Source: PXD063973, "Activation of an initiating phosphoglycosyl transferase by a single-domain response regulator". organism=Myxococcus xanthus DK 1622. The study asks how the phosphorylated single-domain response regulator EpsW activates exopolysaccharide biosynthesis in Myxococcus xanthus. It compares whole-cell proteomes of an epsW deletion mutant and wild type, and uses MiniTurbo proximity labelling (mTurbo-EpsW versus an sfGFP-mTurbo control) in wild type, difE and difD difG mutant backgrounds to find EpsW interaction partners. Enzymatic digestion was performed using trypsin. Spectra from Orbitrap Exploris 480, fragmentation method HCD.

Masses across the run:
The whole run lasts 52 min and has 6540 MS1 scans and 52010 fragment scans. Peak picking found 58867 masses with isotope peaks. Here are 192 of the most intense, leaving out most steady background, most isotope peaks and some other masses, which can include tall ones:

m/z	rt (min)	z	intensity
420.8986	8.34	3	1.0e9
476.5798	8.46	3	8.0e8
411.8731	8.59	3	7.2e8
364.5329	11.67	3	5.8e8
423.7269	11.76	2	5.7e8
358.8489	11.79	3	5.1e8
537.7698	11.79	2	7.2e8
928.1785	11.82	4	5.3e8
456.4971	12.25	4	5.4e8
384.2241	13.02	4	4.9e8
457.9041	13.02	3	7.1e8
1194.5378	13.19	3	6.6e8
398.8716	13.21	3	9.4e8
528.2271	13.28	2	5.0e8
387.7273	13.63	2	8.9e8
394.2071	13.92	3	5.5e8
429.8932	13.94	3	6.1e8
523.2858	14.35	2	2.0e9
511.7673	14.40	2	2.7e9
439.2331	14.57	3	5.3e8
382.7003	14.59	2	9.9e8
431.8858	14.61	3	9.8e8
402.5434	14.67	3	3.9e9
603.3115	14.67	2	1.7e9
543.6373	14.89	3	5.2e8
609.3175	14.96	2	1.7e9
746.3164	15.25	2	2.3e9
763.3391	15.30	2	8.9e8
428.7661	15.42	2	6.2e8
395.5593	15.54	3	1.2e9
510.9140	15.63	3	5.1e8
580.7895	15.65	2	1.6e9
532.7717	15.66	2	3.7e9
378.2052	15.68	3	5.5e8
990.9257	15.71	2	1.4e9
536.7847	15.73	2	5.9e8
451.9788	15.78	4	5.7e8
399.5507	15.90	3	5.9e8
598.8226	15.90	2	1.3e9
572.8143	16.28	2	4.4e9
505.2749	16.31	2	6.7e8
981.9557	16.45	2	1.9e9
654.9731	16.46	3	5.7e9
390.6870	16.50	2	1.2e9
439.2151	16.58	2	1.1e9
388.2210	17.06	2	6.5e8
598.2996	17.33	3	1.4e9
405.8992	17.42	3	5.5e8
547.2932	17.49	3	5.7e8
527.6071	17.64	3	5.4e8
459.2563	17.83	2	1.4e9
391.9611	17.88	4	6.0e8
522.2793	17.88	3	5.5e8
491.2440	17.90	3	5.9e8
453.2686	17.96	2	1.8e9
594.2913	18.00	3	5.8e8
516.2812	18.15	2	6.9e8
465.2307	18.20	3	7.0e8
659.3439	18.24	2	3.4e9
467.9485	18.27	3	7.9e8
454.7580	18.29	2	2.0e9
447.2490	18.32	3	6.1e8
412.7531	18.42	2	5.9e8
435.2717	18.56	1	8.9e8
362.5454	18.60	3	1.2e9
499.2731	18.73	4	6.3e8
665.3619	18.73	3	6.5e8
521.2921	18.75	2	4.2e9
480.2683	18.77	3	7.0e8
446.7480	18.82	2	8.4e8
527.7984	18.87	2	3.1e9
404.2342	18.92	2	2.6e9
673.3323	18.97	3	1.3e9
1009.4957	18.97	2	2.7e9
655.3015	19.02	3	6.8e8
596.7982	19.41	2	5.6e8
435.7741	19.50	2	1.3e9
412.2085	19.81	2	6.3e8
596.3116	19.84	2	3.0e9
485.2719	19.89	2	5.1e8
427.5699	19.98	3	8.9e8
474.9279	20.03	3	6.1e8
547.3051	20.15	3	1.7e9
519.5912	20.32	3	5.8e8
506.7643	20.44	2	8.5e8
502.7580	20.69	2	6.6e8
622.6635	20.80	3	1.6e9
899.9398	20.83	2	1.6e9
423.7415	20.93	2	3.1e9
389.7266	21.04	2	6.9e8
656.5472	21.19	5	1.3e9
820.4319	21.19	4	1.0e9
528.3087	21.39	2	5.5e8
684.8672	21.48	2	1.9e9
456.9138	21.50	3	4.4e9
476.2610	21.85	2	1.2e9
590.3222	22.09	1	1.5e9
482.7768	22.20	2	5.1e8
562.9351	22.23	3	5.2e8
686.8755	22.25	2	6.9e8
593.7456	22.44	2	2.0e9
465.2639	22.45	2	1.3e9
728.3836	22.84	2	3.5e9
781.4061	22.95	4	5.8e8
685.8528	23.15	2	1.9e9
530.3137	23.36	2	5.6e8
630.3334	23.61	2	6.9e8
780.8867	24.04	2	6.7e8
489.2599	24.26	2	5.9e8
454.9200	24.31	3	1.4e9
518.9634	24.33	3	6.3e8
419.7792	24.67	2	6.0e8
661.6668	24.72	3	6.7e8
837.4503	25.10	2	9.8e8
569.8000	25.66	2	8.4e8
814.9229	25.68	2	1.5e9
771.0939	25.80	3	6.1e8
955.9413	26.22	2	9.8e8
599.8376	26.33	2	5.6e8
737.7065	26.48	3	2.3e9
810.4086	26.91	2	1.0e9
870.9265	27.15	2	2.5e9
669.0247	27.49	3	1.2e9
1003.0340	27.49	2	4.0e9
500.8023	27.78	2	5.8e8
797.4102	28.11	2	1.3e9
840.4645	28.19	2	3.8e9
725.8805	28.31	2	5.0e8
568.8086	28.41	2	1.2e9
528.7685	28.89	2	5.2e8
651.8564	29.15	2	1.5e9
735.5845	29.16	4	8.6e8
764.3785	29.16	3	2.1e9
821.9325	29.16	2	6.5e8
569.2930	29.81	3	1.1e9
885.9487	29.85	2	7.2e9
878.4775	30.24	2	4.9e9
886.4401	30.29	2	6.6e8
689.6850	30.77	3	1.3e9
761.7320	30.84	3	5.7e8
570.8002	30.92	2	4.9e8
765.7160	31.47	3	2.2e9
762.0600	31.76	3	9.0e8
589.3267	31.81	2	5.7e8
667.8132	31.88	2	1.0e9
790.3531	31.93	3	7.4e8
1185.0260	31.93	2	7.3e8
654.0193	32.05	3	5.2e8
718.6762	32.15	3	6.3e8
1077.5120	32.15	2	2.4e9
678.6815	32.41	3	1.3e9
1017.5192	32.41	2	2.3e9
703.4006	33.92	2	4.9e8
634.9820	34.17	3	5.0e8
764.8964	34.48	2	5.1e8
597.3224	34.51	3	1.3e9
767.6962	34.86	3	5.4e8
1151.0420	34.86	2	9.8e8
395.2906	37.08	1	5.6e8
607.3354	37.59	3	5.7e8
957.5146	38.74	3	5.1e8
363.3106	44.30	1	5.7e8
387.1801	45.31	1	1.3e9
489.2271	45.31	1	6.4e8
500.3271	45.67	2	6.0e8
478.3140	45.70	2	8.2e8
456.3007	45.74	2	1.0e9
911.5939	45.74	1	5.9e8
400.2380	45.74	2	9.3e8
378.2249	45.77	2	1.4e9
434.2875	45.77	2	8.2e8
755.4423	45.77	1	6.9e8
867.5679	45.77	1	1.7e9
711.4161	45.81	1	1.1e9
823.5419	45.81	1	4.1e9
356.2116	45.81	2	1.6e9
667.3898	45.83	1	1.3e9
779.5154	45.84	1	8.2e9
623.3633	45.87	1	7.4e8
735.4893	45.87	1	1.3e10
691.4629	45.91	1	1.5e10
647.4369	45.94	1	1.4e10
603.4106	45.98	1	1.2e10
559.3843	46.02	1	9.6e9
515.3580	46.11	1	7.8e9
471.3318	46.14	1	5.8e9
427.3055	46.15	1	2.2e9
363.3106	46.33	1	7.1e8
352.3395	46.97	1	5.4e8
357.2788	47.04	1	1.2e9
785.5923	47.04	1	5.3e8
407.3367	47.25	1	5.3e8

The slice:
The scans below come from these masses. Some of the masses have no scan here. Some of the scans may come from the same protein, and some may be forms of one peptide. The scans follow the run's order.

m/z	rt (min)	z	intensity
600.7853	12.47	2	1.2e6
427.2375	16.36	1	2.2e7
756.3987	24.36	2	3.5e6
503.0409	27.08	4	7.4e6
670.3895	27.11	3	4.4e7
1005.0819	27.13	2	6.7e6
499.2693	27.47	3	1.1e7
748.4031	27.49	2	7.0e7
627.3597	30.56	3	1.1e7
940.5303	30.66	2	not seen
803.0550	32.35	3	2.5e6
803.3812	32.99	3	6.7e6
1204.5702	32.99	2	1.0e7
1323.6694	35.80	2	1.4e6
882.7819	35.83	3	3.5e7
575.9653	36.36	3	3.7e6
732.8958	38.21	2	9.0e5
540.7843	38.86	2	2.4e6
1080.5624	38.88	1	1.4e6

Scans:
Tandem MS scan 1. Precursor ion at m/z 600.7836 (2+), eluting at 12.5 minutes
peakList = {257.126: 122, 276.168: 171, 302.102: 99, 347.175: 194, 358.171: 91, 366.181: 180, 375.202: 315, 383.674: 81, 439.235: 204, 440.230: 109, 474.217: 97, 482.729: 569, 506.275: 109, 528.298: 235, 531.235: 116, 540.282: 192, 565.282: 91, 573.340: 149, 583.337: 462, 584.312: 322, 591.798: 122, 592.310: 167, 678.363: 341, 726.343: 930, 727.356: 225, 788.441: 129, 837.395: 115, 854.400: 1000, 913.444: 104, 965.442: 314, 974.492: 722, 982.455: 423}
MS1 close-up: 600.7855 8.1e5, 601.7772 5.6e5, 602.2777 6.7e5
Assignments: 276.168 -> y2 +TR | 439.235 -> y3 +Y | 540.282 -> y4 +T | 726.343 -> y6 +GE | 854.400 -> y7 +Q | 982.455 -> y8 +Q | 347.175 -> b3 +AFQ | 837.395 -> y7-NH3 | 965.442 -> y8-NH3 | 482.729 -> y8-H2O^2 | 257.126 -> internal QQ
Putative IDs:
1. AFQQGETYTR	high, 99%

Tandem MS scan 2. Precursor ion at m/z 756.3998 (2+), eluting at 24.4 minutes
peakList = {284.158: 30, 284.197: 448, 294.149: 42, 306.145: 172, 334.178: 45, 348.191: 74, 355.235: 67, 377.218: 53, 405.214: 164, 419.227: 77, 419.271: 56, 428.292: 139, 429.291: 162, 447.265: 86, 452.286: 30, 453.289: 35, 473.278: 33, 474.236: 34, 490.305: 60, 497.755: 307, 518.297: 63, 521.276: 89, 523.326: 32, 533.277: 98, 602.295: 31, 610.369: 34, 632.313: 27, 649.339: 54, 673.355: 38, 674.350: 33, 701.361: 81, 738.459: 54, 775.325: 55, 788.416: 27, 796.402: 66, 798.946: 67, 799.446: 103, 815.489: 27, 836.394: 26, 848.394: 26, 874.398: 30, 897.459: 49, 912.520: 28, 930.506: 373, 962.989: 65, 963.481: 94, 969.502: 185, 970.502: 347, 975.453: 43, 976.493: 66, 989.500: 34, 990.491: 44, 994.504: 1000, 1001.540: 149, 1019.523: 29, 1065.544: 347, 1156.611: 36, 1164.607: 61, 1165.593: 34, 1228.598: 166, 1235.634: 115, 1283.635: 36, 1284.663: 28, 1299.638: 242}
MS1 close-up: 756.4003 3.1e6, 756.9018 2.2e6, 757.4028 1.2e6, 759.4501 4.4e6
Assignments: 294.149 -> y2 +M[+15.9949]K | 521.276 -> y5 +GAV | 649.339 -> y6 +Q | 796.402 -> y7 +F | 897.459 -> y8 +T | 994.504 -> y9 +P | 497.755 -> y9^2 | 1065.544 -> y10 +A | 533.277 -> y10^2 | 1228.598 -> y11 +Y | 1299.638 -> y12 +A | 284.197 -> b3 +VIA | 447.265 -> b4 +Y | 518.297 -> b5 +A | 632.313 -> y6-NH3 | 930.506 -> y9-CH4SO | 976.493 -> y9-H2O | 1001.540 -> y10-CH4SO | 1164.607 -> y11-CH4SO | 490.305 -> a5 | 306.145 -> internal AYA | 348.191 -> internal IAY | 419.227 -> internal IAYA | 474.236 -> internal PTFQ | 602.295 -> internal PTFQGA
Putative IDs:
1. VIAYAPTFQGAVM[+15.9949]K	high, 99%

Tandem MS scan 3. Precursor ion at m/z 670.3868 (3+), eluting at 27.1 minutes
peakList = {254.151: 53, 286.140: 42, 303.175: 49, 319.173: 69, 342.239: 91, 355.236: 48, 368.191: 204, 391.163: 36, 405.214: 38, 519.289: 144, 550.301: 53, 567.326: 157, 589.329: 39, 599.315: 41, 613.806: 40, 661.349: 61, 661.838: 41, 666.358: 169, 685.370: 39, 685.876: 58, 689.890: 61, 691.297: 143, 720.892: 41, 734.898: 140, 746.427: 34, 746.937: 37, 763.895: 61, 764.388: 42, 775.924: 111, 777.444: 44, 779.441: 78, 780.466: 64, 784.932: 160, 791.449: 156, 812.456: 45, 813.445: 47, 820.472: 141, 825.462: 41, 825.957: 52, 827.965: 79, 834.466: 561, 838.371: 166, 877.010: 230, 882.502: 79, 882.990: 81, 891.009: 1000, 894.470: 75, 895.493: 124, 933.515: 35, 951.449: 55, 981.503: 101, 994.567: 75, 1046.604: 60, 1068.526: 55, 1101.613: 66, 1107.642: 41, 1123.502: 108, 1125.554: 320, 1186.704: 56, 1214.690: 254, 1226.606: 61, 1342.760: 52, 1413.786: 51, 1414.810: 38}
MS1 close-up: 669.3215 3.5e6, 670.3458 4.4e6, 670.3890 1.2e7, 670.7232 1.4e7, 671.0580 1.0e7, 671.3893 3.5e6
Assignments: 780.466 -> y7 | 895.493 -> y8 +N[+0.9840] | 994.567 -> y9 +V | 1107.642 -> y10 +I | 689.890 -> y13^2 +GDV | 746.427 -> y14^2 +L | 827.965 -> y15^2 +Y | 355.236 -> b3 +LLQ | 882.990 -> y16-H2O^2
Putative IDs:
1. LLQYLGDVIVN[+0.9840]GHPTIKK	fairly high, 85%

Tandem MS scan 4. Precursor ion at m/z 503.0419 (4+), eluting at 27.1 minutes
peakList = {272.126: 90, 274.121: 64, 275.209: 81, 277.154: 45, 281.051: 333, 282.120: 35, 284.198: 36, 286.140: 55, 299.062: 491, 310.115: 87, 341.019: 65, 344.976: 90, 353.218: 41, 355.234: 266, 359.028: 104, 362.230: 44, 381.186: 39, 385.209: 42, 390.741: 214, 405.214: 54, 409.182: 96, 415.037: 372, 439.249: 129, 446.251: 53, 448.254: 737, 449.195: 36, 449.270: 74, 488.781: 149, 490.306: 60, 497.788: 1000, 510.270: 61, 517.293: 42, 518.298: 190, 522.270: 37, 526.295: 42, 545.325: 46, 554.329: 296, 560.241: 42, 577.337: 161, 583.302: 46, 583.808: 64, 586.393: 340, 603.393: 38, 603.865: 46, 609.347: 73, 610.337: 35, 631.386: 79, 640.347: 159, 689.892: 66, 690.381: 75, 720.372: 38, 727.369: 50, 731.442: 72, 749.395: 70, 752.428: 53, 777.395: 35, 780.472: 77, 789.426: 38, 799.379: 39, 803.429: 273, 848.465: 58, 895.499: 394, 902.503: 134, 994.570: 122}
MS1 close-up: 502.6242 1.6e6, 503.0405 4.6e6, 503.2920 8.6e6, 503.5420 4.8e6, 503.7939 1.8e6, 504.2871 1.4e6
The same neutral mass as scan 3, in a different charge state and at about the same time. The peaks in common include that scan's b3, y7, y8, y9 and y13^2.
Assignments: 275.209 -> y2 +KK | 586.393 -> y5 +PTI | 362.230 -> y6^2 +H | 780.472 -> y7 +G | 390.741 -> y7^2 | 895.499 -> y8 +N[+0.9840] | 448.254 -> y8^2 | 994.570 -> y9 +V | 497.788 -> y9^2 | 554.329 -> y10^2 +I | 603.865 -> y11^2 +V | 689.892 -> y13^2 +GD | 355.234 -> b3 +LLQ | 518.298 -> b4 +Y | 631.386 -> b5 +L | 803.429 -> b7 +GD | 902.503 -> b8 +V | 439.249 -> y8-H2O^2 | 488.781 -> y9-H2O^2 | 545.325 -> y10-H2O^2 | 490.306 -> a4 | 272.126 -> internal GDV | 277.154 -> internal YL | 286.140 -> internal LGD | 310.115 -> internal N[+0.9840]GH | 385.209 -> internal LGDV | 405.214 -> internal LQY | 409.182 -> internal VN[+0.9840]GH
Putative IDs:
1. LLQYLGDVIVN[+0.9840]GHPTIKK	high, 99%

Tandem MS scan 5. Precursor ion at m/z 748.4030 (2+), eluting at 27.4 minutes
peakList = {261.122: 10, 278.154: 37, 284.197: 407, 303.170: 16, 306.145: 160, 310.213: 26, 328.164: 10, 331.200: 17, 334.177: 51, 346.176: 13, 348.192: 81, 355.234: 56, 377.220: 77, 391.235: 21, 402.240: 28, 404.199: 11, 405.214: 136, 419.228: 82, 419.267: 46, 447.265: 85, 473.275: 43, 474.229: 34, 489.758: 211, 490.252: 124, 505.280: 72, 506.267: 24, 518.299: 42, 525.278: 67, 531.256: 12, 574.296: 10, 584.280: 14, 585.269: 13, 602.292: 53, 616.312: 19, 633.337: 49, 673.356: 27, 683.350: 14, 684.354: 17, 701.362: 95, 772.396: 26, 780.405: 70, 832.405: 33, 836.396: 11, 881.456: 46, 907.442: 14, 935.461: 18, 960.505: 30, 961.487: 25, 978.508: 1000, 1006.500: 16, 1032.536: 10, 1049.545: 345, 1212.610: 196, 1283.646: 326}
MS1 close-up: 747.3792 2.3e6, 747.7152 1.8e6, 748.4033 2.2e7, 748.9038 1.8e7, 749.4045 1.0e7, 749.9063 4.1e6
Compared with scan 2, this peptide measures about 15.99 Da lighter. Recurring here: scan 2's b3, b4 and b5. Shifted by that mass: scan 2's y2 to 278.154, y5 to 505.280, y6 to 633.337, y7 to 780.405, y8 to 881.456.
Assignments: 278.154 -> y2 +MK | 377.220 -> y3 +V | 505.280 -> y5 +GA | 633.337 -> y6 +Q | 780.405 -> y7 +F | 881.456 -> y8 +T | 978.508 -> y9 +P | 489.758 -> y9^2 | 1049.545 -> y10 +A | 525.278 -> y10^2 | 1212.610 -> y11 +Y | 1283.646 -> y12 +A | 284.197 -> b3 +VIA | 447.265 -> b4 +Y | 518.299 -> b5 +A | 616.312 -> y6-NH3 | 960.505 -> y9-H2O | 961.487 -> y9-NH3 | 419.267 -> a4 | 306.145 -> internal AYA | 328.164 -> internal PTF-H2O | 346.176 -> internal PTF | 348.192 -> internal IAY | 419.228 -> internal IAYA | 531.256 -> internal PTFQG | 602.292 -> internal PTFQGA
Putative IDs:
1. VIAYAPTFQGAVMK	high, 99%

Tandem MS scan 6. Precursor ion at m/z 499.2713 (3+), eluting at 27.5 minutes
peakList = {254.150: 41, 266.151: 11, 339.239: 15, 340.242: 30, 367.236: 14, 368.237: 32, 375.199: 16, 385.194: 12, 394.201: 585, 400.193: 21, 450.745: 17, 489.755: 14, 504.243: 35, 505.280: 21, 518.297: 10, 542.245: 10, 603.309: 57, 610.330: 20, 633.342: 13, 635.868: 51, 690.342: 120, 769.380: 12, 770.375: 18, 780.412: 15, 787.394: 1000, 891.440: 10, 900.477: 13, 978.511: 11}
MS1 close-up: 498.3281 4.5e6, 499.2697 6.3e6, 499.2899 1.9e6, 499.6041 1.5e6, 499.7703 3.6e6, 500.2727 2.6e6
The same neutral mass as scan 5, at another charge and at about the same time. Recurring here: scan 5's b5, y5, y6, y7, y9 and y9^2.
Assignments: 505.280 -> y5 | 633.342 -> y6 +Q | 780.412 -> y7 +F | 978.511 -> y9 +PT | 489.755 -> y9^2 | 518.297 -> b5 | 690.342 -> y13-NH3^2
Putative IDs:
1. VIAYAPTFQGAVMK	fairly high, 90%

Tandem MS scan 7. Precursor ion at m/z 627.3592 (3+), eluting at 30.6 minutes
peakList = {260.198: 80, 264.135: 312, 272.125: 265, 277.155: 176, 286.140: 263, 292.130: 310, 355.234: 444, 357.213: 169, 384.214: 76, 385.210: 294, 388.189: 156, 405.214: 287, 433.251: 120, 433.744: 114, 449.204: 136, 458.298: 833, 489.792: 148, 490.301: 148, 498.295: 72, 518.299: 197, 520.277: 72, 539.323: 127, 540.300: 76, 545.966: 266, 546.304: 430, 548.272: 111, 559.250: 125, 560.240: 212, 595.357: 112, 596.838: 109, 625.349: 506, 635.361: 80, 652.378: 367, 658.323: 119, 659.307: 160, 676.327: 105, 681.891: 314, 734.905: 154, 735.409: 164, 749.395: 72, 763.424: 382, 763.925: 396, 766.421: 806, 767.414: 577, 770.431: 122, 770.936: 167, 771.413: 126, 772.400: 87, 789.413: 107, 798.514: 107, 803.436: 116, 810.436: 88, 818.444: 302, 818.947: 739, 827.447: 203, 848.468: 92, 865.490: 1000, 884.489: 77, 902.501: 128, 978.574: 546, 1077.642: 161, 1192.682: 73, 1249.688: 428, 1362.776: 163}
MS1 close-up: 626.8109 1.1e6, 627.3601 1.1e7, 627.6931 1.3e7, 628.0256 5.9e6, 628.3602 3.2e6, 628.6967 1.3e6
Relative to scan 4, this peptide measures about 129.08 Da lighter. Recurring here: scan 4's b3, b4, b7 and b8. Shifted by that mass, divided by the ion's charge: that scan's y8 to 766.421 (y7 here), y9 to 865.490 (y8 here), y9^2 to 433.251 (y8^2 here), y10^2 to 489.792 (y9^2 here), y11^2 to 539.323 (y10^2 here).
Assignments: 260.198 -> y2 +IK | 458.298 -> y4 +PT | 595.357 -> y5 +H | 652.378 -> y6 +G | 766.421 -> y7 +N | 865.490 -> y8 +V | 433.251 -> y8^2 | 978.574 -> y9 +I | 489.792 -> y9^2 | 1077.642 -> y10 +V | 539.323 -> y10^2 | 596.838 -> y11^2 +D | 1249.688 -> y12 +G | 625.349 -> y12^2 | 1362.776 -> y13 +L | 681.891 -> y13^2 | 763.424 -> y14^2 +Y | 827.447 -> y15^2 +Q | 355.234 -> b3 +LLQ | 518.299 -> b4 +Y | 803.436 -> b7 +LGD | 902.501 -> b8 +V | 749.395 -> y7-NH3 | 848.468 -> y8-NH3 | 818.444 -> y15-H2O^2 | 818.947 -> y15-NH3^2 | 884.489 -> b8-H2O | 490.301 -> a4 | 264.135 -> internal QY-CO | 272.125 -> internal GDV | 277.155 -> internal YL | 286.140 -> internal LGD | 292.130 -> internal QY | 385.210 -> internal LGDV | 405.214 -> internal LQY | 449.204 -> internal YLGD | 763.925 -> y14^2 13C
Putative IDs:
1. LLQYLGDVIVNGHPTIK	high, 99%

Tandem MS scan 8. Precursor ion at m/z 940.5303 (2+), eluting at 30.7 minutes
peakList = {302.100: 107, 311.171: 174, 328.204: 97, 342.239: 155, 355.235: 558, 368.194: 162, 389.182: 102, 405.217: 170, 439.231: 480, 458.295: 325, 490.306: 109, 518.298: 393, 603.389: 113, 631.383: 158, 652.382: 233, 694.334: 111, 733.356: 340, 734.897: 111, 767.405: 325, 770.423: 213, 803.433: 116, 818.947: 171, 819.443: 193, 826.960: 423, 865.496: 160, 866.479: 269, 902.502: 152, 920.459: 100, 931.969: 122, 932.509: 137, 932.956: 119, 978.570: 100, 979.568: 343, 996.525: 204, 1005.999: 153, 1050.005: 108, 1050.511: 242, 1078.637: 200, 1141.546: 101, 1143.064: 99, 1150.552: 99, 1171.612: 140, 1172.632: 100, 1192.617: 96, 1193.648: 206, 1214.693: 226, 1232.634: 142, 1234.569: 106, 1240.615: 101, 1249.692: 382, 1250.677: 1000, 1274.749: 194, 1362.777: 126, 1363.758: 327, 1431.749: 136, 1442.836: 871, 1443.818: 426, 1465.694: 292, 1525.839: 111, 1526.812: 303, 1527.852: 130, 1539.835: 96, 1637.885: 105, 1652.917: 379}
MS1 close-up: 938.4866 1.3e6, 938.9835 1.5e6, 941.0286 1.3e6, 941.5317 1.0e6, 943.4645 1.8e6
The same neutral mass as scan 7, in a different charge state and at about the same time. Recurring here: that scan's b7, b8, y4, y6, y8, y9, y12 and y13.
Assignments: 458.295 -> y4 | 652.382 -> y6 +GH | 865.496 -> y8 +VN | 978.570 -> y9 +I | 1249.692 -> y12 +GDV | 1362.777 -> y13 +L | 1525.839 -> y14 +Y | 355.235 -> b3 +LLQ | 518.298 -> b4 +Y | 631.383 -> b5 +L | 803.433 -> b7 +GD | 902.502 -> b8 +V | 818.947 -> y15-NH3^2 | 490.306 -> a4 | 603.389 -> a5 | 405.217 -> internal LQY | 819.443 -> y15-NH3^2 13C
Putative IDs:
1. LLQYLGDVIVNGHPTIK	fairly high, 90%

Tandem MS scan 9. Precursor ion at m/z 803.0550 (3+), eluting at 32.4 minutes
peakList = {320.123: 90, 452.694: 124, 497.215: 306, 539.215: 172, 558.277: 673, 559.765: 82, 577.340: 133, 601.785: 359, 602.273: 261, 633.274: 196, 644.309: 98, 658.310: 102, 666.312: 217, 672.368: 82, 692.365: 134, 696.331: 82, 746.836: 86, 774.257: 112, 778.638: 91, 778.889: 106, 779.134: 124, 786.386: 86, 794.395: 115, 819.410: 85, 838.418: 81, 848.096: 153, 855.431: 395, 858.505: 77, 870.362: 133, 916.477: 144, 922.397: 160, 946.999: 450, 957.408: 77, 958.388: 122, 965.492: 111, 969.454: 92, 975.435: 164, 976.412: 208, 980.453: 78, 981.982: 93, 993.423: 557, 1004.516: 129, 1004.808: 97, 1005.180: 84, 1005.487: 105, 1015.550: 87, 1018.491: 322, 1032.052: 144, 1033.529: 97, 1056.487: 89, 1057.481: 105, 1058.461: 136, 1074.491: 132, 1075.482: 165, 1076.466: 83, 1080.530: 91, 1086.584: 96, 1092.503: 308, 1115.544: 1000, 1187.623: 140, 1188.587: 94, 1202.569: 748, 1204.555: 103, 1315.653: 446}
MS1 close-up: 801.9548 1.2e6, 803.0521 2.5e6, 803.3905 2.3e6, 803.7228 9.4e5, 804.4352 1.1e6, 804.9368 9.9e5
Assignments: 577.340 -> y5 | 692.365 -> y6 +D | 855.431 -> y7 +Y | 1018.491 -> y8 +Y | 1115.544 -> y9 +P | 558.277 -> y9^2 | 1202.569 -> y10 +S | 601.785 -> y10^2 | 1315.653 -> y11 +I | 922.397 -> b9 | 993.423 -> b10 +A | 1092.503 -> b11 +V | 975.435 -> b10-H2O | 976.412 -> b10-NH3 | 1074.491 -> b11-H2O | 1075.482 -> b11-NH3 | 539.215 -> internal PYYD
Putative IDs:
1. LDGSNGYTNAVISPYYDSMLVK	fairly high, 90%

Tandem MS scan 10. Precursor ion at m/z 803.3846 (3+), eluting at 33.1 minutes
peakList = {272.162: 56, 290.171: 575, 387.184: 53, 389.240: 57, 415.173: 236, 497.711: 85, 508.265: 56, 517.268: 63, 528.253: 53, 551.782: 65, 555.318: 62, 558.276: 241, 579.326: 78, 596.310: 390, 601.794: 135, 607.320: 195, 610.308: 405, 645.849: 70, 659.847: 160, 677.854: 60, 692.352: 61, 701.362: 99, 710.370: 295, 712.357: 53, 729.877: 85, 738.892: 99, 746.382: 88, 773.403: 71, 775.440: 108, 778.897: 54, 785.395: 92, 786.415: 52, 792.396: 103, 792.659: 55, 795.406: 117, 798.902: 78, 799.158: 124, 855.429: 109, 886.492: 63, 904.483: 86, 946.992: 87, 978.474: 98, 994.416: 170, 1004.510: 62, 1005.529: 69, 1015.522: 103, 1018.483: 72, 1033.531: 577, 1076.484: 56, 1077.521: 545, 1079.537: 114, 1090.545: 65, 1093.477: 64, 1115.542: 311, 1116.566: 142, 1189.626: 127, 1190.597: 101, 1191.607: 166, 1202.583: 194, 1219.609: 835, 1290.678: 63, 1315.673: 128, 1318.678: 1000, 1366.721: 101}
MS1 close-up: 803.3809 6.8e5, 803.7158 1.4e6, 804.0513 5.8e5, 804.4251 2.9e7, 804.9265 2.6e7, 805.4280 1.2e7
Compared with scan 9, the neutral mass is about 0.99 Da heavier. Recurring here: that scan's y6, y7, y8, y9, y9^2, y10, y10^2 and y11. Shifted by that mass: scan 9's b10 to 994.416, b11 to 1093.477.
Assignments: 692.352 -> y6 | 855.429 -> y7 +Y | 1018.483 -> y8 +Y | 1115.542 -> y9 +P | 558.276 -> y9^2 | 1202.583 -> y10 +S | 601.794 -> y10^2 | 1315.673 -> y11 +I | 994.416 -> b10 | 1093.477 -> b11 +V
Putative IDs:
1. LDGSN[+0.9840]GYTNAVISPYYDSMLVK	medium, 75%
2. LDGSNGYTN[+0.9840]AVISPYYDSMLVK	very low, 10%

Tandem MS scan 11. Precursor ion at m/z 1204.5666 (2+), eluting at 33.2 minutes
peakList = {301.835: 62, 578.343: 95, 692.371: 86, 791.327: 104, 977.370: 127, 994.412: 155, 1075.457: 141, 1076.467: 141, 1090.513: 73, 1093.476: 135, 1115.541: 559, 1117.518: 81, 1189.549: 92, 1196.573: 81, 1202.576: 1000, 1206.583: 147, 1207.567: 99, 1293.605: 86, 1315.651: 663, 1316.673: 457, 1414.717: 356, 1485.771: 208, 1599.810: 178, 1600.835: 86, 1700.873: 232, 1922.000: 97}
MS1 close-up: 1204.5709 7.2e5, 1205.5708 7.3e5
Compared with scan 9, the neutral mass is about 0.98 Da heavier. Shared peaks include scan 9's y6, y9, y10 and y11. Moved by the same mass: that scan's b10 to 994.412, b11 to 1093.476.
Assignments: 692.371 -> y6 | 1115.541 -> y9 +PYY | 1202.576 -> y10 +S | 1315.651 -> y11 +I | 1414.717 -> y12 +V | 1485.771 -> y13 +A | 1599.810 -> y14 +N | 1700.873 -> y15 +T | 1090.513 -> y20^2 | 994.412 -> b10 | 1093.476 -> b11 +V | 1206.583 -> b12 +I | 1293.605 -> b13 +S | 791.327 -> b8-H2O | 977.370 -> b10-NH3 | 1075.457 -> b11-H2O | 1076.467 -> b11-NH3 | 1189.549 -> b12-NH3
Putative IDs:
1. LDGSN[+0.9840]GYTNAVISPYYDSMLVK	medium, 80%

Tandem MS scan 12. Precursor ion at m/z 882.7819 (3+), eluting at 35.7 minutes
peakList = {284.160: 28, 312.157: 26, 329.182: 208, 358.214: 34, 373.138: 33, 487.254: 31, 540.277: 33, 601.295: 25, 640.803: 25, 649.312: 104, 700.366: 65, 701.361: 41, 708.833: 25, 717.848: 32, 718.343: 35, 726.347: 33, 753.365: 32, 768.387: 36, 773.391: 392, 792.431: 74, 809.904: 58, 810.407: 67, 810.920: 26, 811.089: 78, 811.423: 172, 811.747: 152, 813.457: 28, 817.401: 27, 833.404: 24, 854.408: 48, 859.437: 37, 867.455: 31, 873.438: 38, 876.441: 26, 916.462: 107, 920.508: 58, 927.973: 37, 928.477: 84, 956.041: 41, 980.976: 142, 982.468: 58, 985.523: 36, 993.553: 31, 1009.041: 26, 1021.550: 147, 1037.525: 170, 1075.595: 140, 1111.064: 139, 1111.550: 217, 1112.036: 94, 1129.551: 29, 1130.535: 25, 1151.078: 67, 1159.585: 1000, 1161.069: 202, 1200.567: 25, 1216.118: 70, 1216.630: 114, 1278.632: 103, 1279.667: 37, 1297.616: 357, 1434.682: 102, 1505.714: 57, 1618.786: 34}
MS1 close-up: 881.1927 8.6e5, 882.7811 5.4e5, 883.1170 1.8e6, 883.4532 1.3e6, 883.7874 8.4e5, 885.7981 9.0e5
Compared with scan 1, this peptide measures about 1445.77 Da heavier. Shared peaks include that scan's y4, y6, y7 and y8.
Assignments: 540.277 -> y4 | 726.347 -> y6 +GE | 854.408 -> y7 +Q | 982.468 -> y8 +Q | 1200.567 -> y10 +AF | 1297.616 -> y11 +P | 649.312 -> y11^2 | 1434.682 -> y12 +H | 717.848 -> y12^2 | 1505.714 -> y13 +A | 753.365 -> y13^2 | 1618.786 -> y14 +L | 809.904 -> y14^2 | 859.437 -> y15^2 +V | 916.462 -> y16^2 +N | 980.976 -> y17^2 +E | 1037.525 -> y18^2 +L | 1111.064 -> y19^2 +F | 1159.585 -> y20^2 +P | 773.391 -> y20^3 | 1216.118 -> y21^2 +L | 811.089 -> y21^3 | 329.182 -> b3 +TNL | 640.803 -> y11-NH3^2 | 708.833 -> y12-H2O^2 | 1151.078 -> y20-NH3^2 | 312.157 -> b3-NH3 | 358.214 -> internal LPF | 487.254 -> internal PFLE | 601.295 -> internal PFLEN | 700.366 -> internal PFLENV | 718.343 -> y12^2 13C | 810.407 -> y14^2 13C | 811.423 -> y21^3 13C | 1216.630 -> y21^2 13C
Putative IDs:
1. TNLPFLENVLAHPAFQQGETYTR	high, 99%

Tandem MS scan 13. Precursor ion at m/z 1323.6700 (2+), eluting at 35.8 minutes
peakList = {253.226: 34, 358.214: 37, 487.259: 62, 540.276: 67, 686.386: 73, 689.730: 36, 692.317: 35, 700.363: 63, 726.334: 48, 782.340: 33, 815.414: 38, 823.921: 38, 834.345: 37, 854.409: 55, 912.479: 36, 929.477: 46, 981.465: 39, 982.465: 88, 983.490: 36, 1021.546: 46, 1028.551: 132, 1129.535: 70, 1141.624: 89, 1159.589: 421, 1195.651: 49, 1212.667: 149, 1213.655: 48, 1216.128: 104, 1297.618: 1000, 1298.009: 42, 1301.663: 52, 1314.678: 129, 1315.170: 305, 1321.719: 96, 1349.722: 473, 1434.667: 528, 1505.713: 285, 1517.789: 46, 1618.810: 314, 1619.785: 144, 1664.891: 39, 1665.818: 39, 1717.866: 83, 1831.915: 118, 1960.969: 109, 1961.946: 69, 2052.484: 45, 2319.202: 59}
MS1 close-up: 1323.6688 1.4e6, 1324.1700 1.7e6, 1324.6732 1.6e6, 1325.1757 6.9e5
The same neutral mass as scan 12, at another charge and at about the same time. Shared peaks include scan 12's y7, y8, y11, y12, y13, y14, y20^2 and y21^2.
Assignments: 540.276 -> y4 | 726.334 -> y6 +GE | 854.409 -> y7 +Q | 982.465 -> y8 +Q | 1129.535 -> y9 +F | 1297.618 -> y11 +PA | 1434.667 -> y12 +H | 1505.713 -> y13 +A | 1618.810 -> y14 +L | 1717.866 -> y15 +V | 1831.915 -> y16 +N | 1960.969 -> y17 +E | 1159.589 -> y20^2 +PFL | 1216.128 -> y21^2 +L | 686.386 -> b6 | 929.477 -> b8 +EN | 1028.551 -> b9 +V | 1141.624 -> b10 +L | 1212.667 -> b11 +A | 1349.722 -> b12 +H | 1517.789 -> b14 +PA | 1664.891 -> b15 +F | 1195.651 -> b11-NH3 | 1314.678 -> precursor-H2O^2 | 1315.170 -> precursor-NH3^2 | 358.214 -> internal LPF | 487.259 -> internal PFLE
Putative IDs:
1. TNLPFLENVLAHPAFQQGETYTR	high, 99%

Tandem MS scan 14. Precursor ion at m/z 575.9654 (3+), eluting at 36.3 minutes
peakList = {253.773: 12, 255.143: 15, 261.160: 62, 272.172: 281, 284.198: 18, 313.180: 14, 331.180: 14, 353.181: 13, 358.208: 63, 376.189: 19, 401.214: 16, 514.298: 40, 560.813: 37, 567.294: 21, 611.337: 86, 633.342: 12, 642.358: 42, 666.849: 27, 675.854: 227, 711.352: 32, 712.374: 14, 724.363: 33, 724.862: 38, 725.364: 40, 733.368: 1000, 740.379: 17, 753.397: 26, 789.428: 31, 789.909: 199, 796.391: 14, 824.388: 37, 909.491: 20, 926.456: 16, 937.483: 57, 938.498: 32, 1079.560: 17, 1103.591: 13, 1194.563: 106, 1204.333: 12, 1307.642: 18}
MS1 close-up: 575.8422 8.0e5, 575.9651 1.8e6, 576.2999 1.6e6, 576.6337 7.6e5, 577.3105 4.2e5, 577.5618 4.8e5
Assignments: none made
Putative IDs: not identified

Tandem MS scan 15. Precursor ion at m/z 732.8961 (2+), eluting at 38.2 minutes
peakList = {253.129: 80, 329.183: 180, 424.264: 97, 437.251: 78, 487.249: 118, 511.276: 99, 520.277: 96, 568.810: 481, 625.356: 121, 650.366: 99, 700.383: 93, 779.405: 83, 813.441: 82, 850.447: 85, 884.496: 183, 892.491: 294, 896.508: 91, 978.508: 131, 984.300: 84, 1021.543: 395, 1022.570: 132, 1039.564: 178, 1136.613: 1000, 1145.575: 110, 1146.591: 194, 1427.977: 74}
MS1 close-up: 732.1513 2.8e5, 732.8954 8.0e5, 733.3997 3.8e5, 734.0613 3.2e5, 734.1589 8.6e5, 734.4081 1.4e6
Relative to scan 12, the neutral mass is about 1181.55 Da lighter. The peaks in common include that scan's b3. Moved by the same mass, divided by the ion's charge: that scan's y12 to 253.129 (y2 here), y14 to 437.251 (y4 here), y20^2 to 568.810 (y10^2 here), y21^2 to 625.356 (y11^2 here).
Assignments: 253.129 -> y2 +HP | 437.251 -> y4 +LA | 650.366 -> y6 +NV | 779.405 -> y7 +E | 892.491 -> y8 +L | 1039.564 -> y9 +F | 520.277 -> y9^2 | 1136.613 -> y10 +P | 568.810 -> y10^2 | 625.356 -> y11^2 +L | 329.183 -> b3 +TNL | 1021.543 -> y9-H2O | 511.276 -> y9-H2O^2
Putative IDs:
1. TNLPFLENVLAHP	high, 99%

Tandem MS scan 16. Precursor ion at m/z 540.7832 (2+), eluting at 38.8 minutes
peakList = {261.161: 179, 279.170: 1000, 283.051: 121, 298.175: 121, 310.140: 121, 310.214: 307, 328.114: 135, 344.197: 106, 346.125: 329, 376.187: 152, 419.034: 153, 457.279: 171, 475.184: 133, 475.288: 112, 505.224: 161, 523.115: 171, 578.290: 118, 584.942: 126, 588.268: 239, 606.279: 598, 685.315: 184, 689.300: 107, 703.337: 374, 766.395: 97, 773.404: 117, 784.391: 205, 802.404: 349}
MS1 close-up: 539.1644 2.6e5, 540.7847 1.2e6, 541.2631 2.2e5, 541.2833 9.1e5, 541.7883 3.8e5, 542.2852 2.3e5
Assignments: 279.170 -> y2 +LF | 475.288 -> y4 +PV | 261.161 -> b2 +FI | 376.187 -> b3 +D | 505.224 -> b4 +E | 606.279 -> b5 +T | 703.337 -> b6 +P | 802.404 -> b7 +V | 457.279 -> y4-H2O | 588.268 -> b5-H2O | 685.315 -> b6-H2O | 784.391 -> b7-H2O | 298.175 -> internal TPV | 310.214 -> internal PVL | 328.114 -> internal DET-H2O | 346.125 -> internal DET
Putative IDs:
1. FIDETPVLF	high, 99%

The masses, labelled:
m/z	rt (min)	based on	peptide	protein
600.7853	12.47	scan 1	AFQQGETYTR	pyc
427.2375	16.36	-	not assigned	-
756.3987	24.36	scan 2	VIAYAPTFQGAVM[+15.9949]K	pyc
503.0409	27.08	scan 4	LLQYLGDVIVN[+0.9840]GHPTIKK	pyc
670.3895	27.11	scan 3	LLQYLGDVIVN[+0.9840]GHPTIKK	pyc
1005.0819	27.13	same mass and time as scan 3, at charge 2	LLQYLGDVIVN[+0.9840]GHPTIKK	pyc
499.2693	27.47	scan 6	VIAYAPTFQGAVMK	pyc
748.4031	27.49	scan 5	VIAYAPTFQGAVMK	pyc
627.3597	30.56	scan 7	LLQYLGDVIVNGHPTIK	pyc
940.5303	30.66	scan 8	LLQYLGDVIVNGHPTIK	pyc
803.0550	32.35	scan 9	LDGSNGYTNAVISPYYDSMLVK	pyc
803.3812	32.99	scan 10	LDGSN[+0.9840]GYTNAVISPYYDSMLVK (uncertain)	pyc
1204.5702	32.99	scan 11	LDGSN[+0.9840]GYTNAVISPYYDSMLVK (uncertain)	pyc, if the peptide is right
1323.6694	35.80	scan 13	TNLPFLENVLAHPAFQQGETYTR	pyc
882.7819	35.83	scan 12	TNLPFLENVLAHPAFQQGETYTR	pyc
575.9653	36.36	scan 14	not assigned	-
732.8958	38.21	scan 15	TNLPFLENVLAHP	pyc
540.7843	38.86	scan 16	FIDETPVLF	pyc
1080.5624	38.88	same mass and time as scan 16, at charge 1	FIDETPVLF	pyc

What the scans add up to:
- Scans 1, 2, 3, 4, 5, 6, 7, 8, 9, 10, 12, 13, 15 and 16: 8 peptides of Pyruvate carboxylase (pyc, Q1D5L2). These scans cover residues 381-416, 431-462 and 474-491 of its 1164 residues. Scan 11 may belong here too.